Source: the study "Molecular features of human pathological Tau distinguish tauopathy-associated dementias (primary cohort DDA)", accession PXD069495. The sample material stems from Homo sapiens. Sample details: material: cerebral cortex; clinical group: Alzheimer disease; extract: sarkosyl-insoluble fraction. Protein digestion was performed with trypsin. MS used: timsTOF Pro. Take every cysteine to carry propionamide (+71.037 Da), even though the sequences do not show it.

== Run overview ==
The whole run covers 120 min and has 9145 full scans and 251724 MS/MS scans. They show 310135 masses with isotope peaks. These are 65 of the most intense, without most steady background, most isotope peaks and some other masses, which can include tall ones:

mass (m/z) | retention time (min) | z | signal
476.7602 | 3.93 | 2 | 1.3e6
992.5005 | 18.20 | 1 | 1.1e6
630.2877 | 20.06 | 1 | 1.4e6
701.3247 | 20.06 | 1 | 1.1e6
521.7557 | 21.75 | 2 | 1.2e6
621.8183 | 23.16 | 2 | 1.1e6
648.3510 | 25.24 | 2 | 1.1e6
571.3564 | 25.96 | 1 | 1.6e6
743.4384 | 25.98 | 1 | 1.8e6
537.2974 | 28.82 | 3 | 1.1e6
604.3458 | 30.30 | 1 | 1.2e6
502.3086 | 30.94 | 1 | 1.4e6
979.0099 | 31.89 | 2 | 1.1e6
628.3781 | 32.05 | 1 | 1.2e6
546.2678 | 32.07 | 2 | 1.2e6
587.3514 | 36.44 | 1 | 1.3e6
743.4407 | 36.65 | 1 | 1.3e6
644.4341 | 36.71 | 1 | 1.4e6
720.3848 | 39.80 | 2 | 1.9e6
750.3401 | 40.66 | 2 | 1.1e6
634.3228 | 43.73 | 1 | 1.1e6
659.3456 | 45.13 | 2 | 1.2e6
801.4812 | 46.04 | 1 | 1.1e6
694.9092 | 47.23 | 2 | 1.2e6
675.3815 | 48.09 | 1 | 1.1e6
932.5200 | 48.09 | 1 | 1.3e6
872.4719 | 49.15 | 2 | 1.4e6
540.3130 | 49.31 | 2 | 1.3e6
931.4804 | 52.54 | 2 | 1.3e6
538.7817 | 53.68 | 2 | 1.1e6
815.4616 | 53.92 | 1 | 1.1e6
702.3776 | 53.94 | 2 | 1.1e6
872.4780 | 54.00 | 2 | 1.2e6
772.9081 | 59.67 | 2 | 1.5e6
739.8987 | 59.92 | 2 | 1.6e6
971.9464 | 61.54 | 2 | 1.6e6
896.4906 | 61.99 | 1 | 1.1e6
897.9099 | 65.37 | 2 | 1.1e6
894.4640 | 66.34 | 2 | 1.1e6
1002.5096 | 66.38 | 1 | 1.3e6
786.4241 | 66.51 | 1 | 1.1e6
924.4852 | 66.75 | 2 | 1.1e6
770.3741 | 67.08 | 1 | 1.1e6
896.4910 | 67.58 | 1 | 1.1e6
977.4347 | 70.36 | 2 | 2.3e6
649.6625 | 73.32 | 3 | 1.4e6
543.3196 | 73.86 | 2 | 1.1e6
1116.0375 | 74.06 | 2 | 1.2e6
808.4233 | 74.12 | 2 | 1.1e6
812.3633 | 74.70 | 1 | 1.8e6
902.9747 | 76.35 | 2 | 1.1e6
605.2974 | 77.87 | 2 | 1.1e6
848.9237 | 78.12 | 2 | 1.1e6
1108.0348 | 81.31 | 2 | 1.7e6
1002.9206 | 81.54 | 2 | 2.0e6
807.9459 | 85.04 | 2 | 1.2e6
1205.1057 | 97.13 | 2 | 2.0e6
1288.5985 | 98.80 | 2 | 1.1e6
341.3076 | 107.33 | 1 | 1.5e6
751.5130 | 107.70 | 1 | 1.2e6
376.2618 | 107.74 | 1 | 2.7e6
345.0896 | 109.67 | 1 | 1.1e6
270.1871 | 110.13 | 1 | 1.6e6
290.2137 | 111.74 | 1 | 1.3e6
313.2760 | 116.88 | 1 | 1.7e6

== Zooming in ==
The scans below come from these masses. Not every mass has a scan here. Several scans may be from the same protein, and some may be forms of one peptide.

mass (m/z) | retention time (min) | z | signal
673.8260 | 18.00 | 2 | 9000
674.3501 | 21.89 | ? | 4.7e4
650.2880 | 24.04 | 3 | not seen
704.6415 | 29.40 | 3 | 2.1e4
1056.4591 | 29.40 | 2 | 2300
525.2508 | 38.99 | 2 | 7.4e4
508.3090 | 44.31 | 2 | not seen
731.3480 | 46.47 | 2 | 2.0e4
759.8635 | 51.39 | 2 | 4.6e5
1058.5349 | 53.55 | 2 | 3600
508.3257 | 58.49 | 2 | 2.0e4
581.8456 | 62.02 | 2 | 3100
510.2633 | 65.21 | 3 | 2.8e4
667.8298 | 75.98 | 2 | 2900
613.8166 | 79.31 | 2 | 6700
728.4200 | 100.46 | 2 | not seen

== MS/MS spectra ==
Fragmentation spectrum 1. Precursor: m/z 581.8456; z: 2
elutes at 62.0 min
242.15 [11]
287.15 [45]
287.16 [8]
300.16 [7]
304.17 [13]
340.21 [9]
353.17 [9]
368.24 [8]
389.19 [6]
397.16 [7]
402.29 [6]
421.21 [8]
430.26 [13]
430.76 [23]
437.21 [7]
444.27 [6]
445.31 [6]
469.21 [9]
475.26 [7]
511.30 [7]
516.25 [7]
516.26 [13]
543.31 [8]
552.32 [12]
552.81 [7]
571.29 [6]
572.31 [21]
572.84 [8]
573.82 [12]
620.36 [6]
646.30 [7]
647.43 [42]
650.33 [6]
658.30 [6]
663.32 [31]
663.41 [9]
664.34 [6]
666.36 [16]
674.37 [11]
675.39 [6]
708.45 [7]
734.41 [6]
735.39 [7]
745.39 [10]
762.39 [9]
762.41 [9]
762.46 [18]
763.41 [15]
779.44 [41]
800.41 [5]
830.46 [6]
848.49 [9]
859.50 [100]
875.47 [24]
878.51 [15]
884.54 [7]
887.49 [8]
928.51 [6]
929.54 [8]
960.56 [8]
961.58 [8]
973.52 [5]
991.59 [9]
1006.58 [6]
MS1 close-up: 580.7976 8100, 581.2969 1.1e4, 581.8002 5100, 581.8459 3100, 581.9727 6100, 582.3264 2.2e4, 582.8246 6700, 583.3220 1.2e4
Assignments: 647.43: y5, 762.46: y6 +D, 859.50: y7 +P, 430.26: y7(2+), 304.17: b2 +FR, 516.26: b4 +PD, 663.32: b5 +F, 762.39: b6 +V, 875.47: b7 +L, 287.15: b2-NH3, 646.30: b5-NH3, 572.84: precursor-H2O(2+), 475.26: internal DFVL, 572.31: internal PDFVL
Potential peptides:
#1 FRPDFVLIR, almost certain

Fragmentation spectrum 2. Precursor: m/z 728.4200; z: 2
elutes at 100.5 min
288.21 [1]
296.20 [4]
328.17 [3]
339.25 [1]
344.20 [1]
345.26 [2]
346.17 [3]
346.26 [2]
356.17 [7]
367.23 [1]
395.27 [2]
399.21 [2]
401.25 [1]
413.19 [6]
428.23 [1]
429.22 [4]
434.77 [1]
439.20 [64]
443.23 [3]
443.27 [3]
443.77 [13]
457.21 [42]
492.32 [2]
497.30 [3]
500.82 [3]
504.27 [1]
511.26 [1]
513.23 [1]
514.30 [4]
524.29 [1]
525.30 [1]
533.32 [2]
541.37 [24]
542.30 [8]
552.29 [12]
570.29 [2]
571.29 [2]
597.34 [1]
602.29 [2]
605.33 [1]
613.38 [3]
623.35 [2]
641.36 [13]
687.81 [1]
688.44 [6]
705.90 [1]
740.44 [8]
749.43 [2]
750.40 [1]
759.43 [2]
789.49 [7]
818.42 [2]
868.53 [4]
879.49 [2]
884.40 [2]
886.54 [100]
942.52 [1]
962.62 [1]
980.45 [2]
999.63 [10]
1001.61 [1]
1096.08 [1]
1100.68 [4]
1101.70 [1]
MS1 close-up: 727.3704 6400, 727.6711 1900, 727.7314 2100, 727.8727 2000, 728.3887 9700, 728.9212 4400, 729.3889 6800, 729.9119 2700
Assignments: 541.37: y5, 688.44: y6 +F, 789.49: y7 +T, 886.54: y8 +P, 443.77: y8(2+), 999.63: y9 +L, 1100.68: y10 +T, 356.17: b3 +[-18.0106]-EML, 457.21: b4 +T, 570.29: b5 +L, 868.53: y8-H2O, 434.77: y8-H2O(2+), 439.20: b4-H2O, 552.29: b5-H2O, 328.17: a3, 429.22: a4, 542.30: a5, 296.20: internal PVV, 344.20: internal FPV, 346.17: internal PTF, 395.27: internal PVVV, 443.27: internal FPVV, 641.36: internal PTFPVV
Potential peptides:
#1 [-18.0106]-EMLTLPTFPVVVK, more likely than not

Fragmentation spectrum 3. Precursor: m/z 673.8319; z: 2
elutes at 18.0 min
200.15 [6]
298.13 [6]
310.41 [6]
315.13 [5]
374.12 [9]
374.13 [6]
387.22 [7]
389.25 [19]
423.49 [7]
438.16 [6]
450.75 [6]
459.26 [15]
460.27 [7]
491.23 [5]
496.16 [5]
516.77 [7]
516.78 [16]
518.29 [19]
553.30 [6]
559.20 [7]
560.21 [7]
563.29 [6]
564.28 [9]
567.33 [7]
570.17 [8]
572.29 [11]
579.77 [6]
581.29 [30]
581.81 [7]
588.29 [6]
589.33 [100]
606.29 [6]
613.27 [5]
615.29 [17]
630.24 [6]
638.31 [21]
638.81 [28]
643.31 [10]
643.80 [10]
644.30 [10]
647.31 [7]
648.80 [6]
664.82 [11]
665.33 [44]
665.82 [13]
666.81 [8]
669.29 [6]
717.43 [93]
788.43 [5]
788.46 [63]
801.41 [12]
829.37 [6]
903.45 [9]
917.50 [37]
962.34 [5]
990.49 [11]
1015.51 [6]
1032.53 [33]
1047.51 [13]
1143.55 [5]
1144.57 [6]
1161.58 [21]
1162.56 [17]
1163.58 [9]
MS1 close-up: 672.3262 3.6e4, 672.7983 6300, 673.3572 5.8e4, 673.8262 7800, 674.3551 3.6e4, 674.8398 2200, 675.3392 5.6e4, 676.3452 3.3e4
Assignments: 389.25: y3 +TIR, 518.29: y4 +E, 589.33: y5 +A, 717.43: y6 +K, 788.46: y7 +A, 917.50: y8 +E, 459.26: y8(2+), 1032.53: y9 +D, 516.77: y9(2+), 1161.58: y10 +E, 581.29: y10(2+), 638.31: y11(2+) +N, 315.13: b3 +ANE, 559.20: b5 +DE, 630.24: b6 +A, 829.37: b8 +KA, 1015.51: y9-NH3, 1143.55: y10-H2O, 572.29: y10-H2O(2+), 664.82: precursor-H2O(2+), 665.33: precursor-NH3(2+), 374.12: internal EDE, 638.81: y11(2+) iso1
Potential peptides:
#1 ANEDEAKAETIR, almost certain

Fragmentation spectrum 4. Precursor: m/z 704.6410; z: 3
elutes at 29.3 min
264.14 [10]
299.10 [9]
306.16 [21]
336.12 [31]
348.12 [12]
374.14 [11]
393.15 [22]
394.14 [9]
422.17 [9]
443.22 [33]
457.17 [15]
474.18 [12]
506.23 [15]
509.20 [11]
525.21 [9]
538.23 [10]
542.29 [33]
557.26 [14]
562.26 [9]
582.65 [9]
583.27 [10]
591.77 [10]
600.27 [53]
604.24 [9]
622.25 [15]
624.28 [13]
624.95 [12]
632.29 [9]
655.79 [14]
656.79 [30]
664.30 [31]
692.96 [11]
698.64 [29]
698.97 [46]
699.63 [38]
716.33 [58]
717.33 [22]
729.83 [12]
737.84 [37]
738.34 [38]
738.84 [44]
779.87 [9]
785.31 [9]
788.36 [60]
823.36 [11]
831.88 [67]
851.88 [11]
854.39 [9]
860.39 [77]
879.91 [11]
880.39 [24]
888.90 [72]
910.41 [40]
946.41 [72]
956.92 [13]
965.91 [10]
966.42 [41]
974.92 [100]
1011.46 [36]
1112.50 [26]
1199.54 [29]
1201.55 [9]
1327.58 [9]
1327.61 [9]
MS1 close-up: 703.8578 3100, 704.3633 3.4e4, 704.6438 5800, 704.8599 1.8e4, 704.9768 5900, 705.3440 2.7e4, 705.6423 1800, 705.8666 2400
Assignments: 306.16: y2 +MR, 443.22: y3 +H, 542.29: y4 +V, 716.33: y5 +C, 910.41: y7 +GH, 1011.46: y8 +T, 506.23: y8(2+), 1112.50: y9 +T, 1199.54: y10 +S, 600.27: y10(2+), 1327.61: y11 +Q, 664.30: y11(2+), 737.84: y12(2+) +F, 788.36: y13(2+) +T, 831.88: y14(2+) +S, 860.39: y15(2+) +G, 888.90: y16(2+) +G, 946.41: y17(2+) +D, 974.92: y18(2+) +G, 336.12: b3 +YGD, 785.31: b8, 655.79: y11-NH3(2+), 823.36: y14-NH3(2+), 851.88: y15-NH3(2+), 880.39: y16-NH3(2+), 965.91: y18-H2O(2+), 966.42: y18-NH3(2+), 698.64: precursor-H2O(3+), 698.97: precursor-NH3(3+), 738.34: y12(2+) iso1
Potential peptides:
#1 YGDGGSTFQSTTGHCVHMR, almost certain

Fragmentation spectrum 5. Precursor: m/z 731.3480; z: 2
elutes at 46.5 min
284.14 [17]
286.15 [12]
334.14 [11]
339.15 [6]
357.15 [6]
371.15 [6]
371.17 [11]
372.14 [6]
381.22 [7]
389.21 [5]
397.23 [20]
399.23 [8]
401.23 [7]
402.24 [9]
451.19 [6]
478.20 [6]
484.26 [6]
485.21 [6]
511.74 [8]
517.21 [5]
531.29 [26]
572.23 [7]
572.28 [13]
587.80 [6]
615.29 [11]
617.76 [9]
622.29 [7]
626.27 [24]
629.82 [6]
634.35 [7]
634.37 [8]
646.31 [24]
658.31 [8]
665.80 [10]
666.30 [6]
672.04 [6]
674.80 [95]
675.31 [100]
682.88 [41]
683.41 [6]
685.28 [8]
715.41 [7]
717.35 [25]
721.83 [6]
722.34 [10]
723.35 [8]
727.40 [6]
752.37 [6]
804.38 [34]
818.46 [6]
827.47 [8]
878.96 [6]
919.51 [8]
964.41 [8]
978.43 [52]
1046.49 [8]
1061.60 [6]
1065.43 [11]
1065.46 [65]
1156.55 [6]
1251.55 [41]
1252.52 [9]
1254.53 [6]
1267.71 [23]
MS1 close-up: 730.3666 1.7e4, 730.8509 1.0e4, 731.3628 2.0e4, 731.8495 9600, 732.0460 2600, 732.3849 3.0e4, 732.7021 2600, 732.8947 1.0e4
Assignments: 402.24: y3 +VQR, 531.29: y4 +E, 646.31: y5 +D, 717.35: y6 +A, 804.38: y7 +S, 978.43: y8 +C, 1065.46: y9 +S, 1251.55: y10 +W, 626.27: y10(2+), 674.80: y11(2+) +P, 397.23: b3 +LPW, 484.26: b4 +S, 658.31: b5 +C, 286.15: y2-NH3, 617.76: y10-NH3(2+), 665.80: y11-H2O(2+), 666.30: y11-NH3(2+), 722.34: precursor-H2O(2+), 284.14: internal PW, 371.17: internal PWS, 675.31: y11(2+) iso1
Potential peptides:
#1 LPWSCSADEVQR, almost certain

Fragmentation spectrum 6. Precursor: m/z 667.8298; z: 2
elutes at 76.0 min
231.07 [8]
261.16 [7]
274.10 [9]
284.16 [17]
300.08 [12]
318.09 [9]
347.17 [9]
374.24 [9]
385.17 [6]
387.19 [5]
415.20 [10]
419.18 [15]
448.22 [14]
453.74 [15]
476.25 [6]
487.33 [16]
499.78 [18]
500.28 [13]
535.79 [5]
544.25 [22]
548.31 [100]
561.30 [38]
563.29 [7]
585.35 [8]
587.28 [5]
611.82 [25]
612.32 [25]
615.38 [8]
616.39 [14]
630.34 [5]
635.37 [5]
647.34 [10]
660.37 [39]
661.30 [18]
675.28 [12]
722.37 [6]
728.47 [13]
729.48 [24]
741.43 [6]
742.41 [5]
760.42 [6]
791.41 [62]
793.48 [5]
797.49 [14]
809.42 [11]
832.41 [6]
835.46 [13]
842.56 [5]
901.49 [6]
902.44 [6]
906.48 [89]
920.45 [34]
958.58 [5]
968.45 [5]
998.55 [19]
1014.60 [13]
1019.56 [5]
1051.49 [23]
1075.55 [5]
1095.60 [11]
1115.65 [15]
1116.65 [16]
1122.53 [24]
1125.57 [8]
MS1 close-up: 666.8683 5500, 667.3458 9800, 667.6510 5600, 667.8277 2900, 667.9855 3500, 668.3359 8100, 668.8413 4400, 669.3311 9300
Assignments: 660.37: y5, 791.41: y6 +M, 920.45: y7 +E, 415.20: b4, 544.25: b5 +E, 675.28: b6 +M, 902.44: y7-H2O
Potential peptides:
#1 SNNVEMDWVLK, highly likely

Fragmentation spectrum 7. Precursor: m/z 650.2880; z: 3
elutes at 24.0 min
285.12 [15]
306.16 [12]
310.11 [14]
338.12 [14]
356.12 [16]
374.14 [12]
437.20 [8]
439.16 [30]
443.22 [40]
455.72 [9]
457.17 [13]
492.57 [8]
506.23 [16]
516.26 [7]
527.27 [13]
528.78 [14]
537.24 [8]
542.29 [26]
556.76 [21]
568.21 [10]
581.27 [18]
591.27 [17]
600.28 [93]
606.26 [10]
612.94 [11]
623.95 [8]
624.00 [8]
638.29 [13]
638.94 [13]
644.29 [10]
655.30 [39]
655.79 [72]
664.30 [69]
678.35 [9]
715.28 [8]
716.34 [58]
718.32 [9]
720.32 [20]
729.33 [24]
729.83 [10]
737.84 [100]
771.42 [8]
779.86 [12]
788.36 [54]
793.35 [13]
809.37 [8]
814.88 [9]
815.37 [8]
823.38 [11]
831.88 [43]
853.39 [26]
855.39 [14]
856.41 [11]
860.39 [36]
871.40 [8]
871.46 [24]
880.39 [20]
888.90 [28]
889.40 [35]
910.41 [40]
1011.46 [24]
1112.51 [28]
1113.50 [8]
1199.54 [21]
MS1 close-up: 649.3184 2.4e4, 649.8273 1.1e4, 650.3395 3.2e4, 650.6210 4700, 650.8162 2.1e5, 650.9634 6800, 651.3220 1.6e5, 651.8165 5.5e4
Compared with scan 4, the neutral mass is about 163.06 Da lighter. The peaks in common include that scan's y10, y10(2+), y11(2+), y12(2+), y13(2+), y14(2+), y15(2+) and y16(2+).
Assignments: 306.16: y2 +MR, 443.22: y3 +H, 542.29: y4 +V, 716.34: y5 +C, 853.39: y6 +H, 910.41: y7 +G, 455.72: y7(2+), 1011.46: y8 +T, 506.23: y8(2+), 1112.51: y9 +T, 556.76: y9(2+), 1199.54: y10 +S, 600.28: y10(2+), 664.30: y11(2+) +Q, 737.84: y12(2+) +F, 788.36: y13(2+) +T, 831.88: y14(2+) +S, 860.39: y15(2+) +G, 888.90: y16(2+) +G, 591.27: y10-H2O(2+), 655.30: y11-H2O(2+), 655.79: y11-NH3(2+), 729.33: y12-NH3(2+), 823.38: y14-NH3(2+), 880.39: y16-NH3(2+), 356.12: b5-H2O, 457.17: b6-H2O, 644.29: precursor-H2O(3+), 889.40: y16(2+) iso1
Potential peptides:
#1 GDGGSTFQSTTGHCVHMR, almost certain

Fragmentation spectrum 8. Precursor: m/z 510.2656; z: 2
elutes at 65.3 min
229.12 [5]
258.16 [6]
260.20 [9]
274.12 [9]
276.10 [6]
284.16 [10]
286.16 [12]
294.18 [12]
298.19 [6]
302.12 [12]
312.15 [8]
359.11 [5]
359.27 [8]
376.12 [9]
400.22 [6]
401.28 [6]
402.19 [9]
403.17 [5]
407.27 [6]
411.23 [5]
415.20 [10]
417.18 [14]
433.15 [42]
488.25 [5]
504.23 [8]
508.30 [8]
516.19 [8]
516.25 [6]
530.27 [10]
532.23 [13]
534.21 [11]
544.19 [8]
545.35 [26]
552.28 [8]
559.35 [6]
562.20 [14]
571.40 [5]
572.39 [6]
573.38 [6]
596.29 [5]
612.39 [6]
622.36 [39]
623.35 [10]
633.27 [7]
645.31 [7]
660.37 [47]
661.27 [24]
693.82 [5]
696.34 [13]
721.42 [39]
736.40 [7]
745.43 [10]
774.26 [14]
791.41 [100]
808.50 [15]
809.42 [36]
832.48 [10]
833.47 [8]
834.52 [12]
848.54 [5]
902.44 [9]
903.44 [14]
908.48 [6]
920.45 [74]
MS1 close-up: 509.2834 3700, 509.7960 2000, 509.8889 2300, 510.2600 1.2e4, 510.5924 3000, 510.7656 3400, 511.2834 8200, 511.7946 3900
Compared with scan 6, this peptide measures about 315.13 Da lighter. Recurring here: that scan's y5, y6 and y7. Shifted by that mass: scan 6's b5 to 229.12 (b2 here).
Assignments: 260.20: y2 +LK, 359.27: y3 +V, 545.35: y4 +W, 660.37: y5 +D, 791.41: y6 +M, 920.45: y7 +E, 229.12: b2 +VE, 661.27: b5 +MDW, 902.44: y7-H2O, 903.44: y7-NH3, 633.27: a5, 376.12: internal EMD, 433.15: internal MDW, 532.23: internal MDWV, 562.20: internal EMDW
Potential peptides:
#1 VEMDWVLK, almost certain

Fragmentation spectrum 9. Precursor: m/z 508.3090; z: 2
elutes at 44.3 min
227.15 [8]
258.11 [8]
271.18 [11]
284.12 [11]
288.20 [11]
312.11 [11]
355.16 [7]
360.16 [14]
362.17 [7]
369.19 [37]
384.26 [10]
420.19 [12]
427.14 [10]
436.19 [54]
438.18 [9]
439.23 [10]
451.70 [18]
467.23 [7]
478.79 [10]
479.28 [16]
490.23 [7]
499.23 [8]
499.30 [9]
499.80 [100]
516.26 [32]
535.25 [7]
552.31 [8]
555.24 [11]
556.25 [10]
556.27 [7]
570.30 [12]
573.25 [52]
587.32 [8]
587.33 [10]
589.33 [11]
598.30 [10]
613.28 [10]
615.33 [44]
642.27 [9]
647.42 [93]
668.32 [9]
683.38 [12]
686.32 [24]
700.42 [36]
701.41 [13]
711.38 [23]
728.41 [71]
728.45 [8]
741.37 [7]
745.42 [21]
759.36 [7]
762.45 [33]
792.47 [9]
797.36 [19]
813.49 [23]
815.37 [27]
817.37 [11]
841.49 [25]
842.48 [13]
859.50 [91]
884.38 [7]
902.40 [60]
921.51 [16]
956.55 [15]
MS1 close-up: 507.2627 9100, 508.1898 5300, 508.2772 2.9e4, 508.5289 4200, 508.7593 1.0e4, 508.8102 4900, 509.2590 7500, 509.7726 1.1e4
Against scan 1, this peptide measures about 147.07 Da lighter. The peaks in common include scan 1's y5, y6 and y7. Shifted by that mass: that scan's b4 to 369.19 (b3 here), b5 to 516.26 (b4 here), b6 to 615.33 (b5 here), b7 to 728.41 (b6 here).
Assignments: 288.20: y2 +IR, 647.42: y5 +FVL, 762.45: y6 +D, 859.50: y7 +P, 369.19: b3 +RPD, 516.26: b4 +F, 615.33: b5 +V, 728.41: b6 +L, 841.49: b7 +I, 271.18: y2-NH3, 384.26: y3-NH3, 745.42: y6-NH3, 842.48: y7-NH3, 499.23: b4-NH3, 598.30: b5-NH3, 711.38: b6-NH3, 587.33: a5, 700.42: a6, 499.30: precursor-H2O(2+), 499.80: precursor-NH3(2+), 360.16: internal PDF, 362.17: internal DFV
Potential peptides:
#1 RPDFVLIR, almost certain

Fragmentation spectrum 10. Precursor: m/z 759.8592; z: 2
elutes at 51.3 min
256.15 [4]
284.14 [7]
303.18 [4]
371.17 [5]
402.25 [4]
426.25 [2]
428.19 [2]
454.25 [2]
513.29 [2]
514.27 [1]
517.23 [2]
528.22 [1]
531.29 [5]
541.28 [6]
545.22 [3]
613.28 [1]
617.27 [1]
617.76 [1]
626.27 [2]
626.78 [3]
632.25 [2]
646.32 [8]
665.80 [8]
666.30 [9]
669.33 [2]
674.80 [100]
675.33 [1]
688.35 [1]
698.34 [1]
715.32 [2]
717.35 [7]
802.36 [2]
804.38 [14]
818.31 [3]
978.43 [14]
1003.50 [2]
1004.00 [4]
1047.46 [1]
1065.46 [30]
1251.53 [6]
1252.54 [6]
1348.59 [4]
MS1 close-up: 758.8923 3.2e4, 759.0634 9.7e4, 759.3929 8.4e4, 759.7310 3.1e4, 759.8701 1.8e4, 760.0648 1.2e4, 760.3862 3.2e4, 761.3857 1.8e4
Relative to scan 5, the neutral mass is about 57.02 Da heavier. Recurring here: scan 5's y5, y6, y7, y8, y9, y10, y10(2+) and y11(2+). Moved by the same mass: scan 5's b3 to 454.25 (b4 here), b4 to 541.28 (b5 here), b5 to 715.32 (b6 here).
Assignments: 303.18: y2 +QR, 402.25: y3 +V, 531.29: y4 +E, 646.32: y5 +D, 717.35: y6 +A, 804.38: y7 +S, 978.43: y8 +C, 1065.46: y9 +S, 1251.53: y10 +W, 626.27: y10(2+), 1348.59: y11 +P, 674.80: y11(2+), 454.25: b4, 541.28: b5 +S, 715.32: b6 +C, 802.36: b7 +S, 1047.46: y9-H2O, 617.27: y10-H2O(2+), 617.76: y10-NH3(2+), 665.80: y11-H2O(2+), 284.14: internal PW, 371.17: internal PWS, 545.22: internal PWSC, 632.25: internal PWSCS, 626.78: y10(2+) iso1, 666.30: y11-H2O(2+) iso1, 1252.54: y10 iso1
Potential peptides:
#1 GLPWSCSADEVQR, almost certain

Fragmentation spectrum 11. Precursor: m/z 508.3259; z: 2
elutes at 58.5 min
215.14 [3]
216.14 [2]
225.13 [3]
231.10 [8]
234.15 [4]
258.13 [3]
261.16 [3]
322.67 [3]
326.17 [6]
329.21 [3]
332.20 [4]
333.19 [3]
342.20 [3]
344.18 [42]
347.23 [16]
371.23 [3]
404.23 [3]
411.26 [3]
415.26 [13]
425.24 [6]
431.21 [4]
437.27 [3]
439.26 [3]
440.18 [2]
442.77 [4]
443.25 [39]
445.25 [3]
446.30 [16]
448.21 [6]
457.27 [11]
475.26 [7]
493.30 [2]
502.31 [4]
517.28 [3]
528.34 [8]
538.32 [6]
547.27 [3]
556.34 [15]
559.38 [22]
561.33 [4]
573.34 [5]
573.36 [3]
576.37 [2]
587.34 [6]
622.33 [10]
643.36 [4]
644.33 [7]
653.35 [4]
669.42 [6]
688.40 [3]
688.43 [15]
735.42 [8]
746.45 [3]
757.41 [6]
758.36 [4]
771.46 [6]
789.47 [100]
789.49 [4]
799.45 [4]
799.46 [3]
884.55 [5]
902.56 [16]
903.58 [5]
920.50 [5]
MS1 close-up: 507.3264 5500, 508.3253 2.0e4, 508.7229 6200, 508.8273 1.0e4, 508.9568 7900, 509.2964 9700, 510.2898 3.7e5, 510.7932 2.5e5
Assignments: 234.15: y2 +SK, 347.23: y3 +I, 446.30: y4 +V, 559.38: y5 +L, 688.43: y6 +E, 789.47: y7 +T, 902.56: y8 +I, 457.27: b4, 669.42: b6 +LV, 329.21: y3-H2O, 215.14: y4-NH3(2+), 771.46: y7-H2O, 884.55: y8-H2O, 442.77: y8-H2O(2+), 439.26: b4-H2O, 231.10: internal TE, 326.17: internal ITE-H2O, 342.20: internal ELV, 344.18: internal ITE, 443.25: internal TELV
Potential peptides:
#1 LITELVISK, almost certain

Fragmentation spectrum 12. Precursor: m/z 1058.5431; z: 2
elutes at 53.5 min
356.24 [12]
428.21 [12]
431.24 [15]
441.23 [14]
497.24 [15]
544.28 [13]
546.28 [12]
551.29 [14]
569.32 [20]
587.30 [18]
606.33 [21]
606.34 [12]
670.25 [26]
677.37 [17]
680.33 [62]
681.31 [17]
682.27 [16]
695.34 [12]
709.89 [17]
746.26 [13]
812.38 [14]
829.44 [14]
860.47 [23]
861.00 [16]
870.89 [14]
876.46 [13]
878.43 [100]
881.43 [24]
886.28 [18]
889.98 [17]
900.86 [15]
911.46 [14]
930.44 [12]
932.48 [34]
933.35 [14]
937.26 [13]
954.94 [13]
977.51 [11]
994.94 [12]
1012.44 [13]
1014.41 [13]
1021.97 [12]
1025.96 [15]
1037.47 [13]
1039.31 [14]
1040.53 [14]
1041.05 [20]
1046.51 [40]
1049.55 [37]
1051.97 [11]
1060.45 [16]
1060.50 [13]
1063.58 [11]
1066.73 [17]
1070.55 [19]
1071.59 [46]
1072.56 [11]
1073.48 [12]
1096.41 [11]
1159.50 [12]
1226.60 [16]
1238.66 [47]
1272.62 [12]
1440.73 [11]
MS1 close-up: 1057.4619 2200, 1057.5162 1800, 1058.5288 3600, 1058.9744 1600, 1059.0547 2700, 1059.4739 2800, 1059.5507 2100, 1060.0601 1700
Assignments: 680.33: y7, 878.43: y9 +PT, 1046.51: y11 +PA, 606.33: b6, 677.37: b7 +A, 1238.66: b13, 860.47: b18(2+), 932.48: b20(2+) +GS, 431.24: b4-NH3, 709.89: b15-H2O(2+), 1049.55: precursor-H2O(2+), 428.21: internal PSVGS, 551.29: internal PAPTPS
Potential peptides:
#1 RPPPASAPAPQPAPTPSVGSSF, more likely than not

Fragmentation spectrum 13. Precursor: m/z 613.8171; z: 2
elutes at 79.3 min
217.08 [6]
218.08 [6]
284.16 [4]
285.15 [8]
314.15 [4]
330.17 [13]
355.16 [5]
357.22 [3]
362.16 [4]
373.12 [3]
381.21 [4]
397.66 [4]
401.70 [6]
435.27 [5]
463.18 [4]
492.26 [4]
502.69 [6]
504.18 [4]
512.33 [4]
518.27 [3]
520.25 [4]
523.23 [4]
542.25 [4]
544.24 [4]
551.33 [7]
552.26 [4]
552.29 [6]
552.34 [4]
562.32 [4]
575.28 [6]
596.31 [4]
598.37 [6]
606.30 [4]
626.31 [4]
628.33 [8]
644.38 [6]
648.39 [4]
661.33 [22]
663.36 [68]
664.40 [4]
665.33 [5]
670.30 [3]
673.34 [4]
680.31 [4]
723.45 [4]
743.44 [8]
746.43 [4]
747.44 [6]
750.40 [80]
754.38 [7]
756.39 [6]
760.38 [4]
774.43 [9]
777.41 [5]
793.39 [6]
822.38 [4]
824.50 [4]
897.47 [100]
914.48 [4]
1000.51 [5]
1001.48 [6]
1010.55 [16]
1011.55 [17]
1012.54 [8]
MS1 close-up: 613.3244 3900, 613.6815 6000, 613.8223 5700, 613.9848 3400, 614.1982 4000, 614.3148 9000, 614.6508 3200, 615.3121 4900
Assignments: 435.27: y3 +LFR, 663.36: y5 +PM, 750.40: y6 +S, 897.47: y7 +F, 1010.55: y8 +I, 217.08: b2 +SE, 330.17: b3 +I, 1011.55: y8 iso1
Potential peptides:
#1 SEIFSPMLFR, almost certain

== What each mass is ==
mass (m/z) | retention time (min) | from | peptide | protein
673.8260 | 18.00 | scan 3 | ANEDEAKAETIR | SYN2
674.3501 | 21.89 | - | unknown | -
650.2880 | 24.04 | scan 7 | GDGGSTFQSTTGHCVHMR | HNRNPH1
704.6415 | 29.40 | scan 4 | YGDGGSTFQSTTGHCVHMR | HNRNPH1
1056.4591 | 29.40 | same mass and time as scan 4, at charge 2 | YGDGGSTFQSTTGHCVHMR | HNRNPH1
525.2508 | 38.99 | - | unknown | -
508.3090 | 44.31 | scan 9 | RPDFVLIR | SYN2
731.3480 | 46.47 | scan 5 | LPWSCSADEVQR | HNRNPH1
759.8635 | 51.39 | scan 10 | GLPWSCSADEVQR | HNRNPH1
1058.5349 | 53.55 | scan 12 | RPPPASAPAPQPAPTPSVGSSF (uncertain) | SYN2, if the peptide is right
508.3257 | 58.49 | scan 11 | LITELVISK | SYN2
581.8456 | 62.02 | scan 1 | FRPDFVLIR | SYN2
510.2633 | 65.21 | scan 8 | VEMDWVLK | HNRNPH1 (or a close relative)
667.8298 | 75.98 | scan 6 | SNNVEMDWVLK | HNRNPH1
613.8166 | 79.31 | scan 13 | SEIFSPMLFR | PIK3R1
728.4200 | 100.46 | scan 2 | [-18.0106]-EMLTLPTFPVVVK (uncertain) | SYN2, if the peptide is right

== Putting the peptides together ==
- Scans 1, 3, 9 and 11: 4 peptides of Synapsin-2 (SYN2, Q92777). These scans cover residues 178-186, 405-413 and 559-570 of its 582 residues. Scans 2 and 12 may belong here too.
- Scans 4, 5, 6, 7, 8 and 10: 6 peptides of Heterogeneous nuclear ribonucleoprotein H (HNRNPH1, P31943). These scans cover residues 17-29, 88-98 and 276-294 of its 449 residues. 1 of the peptides could also come from a close relative.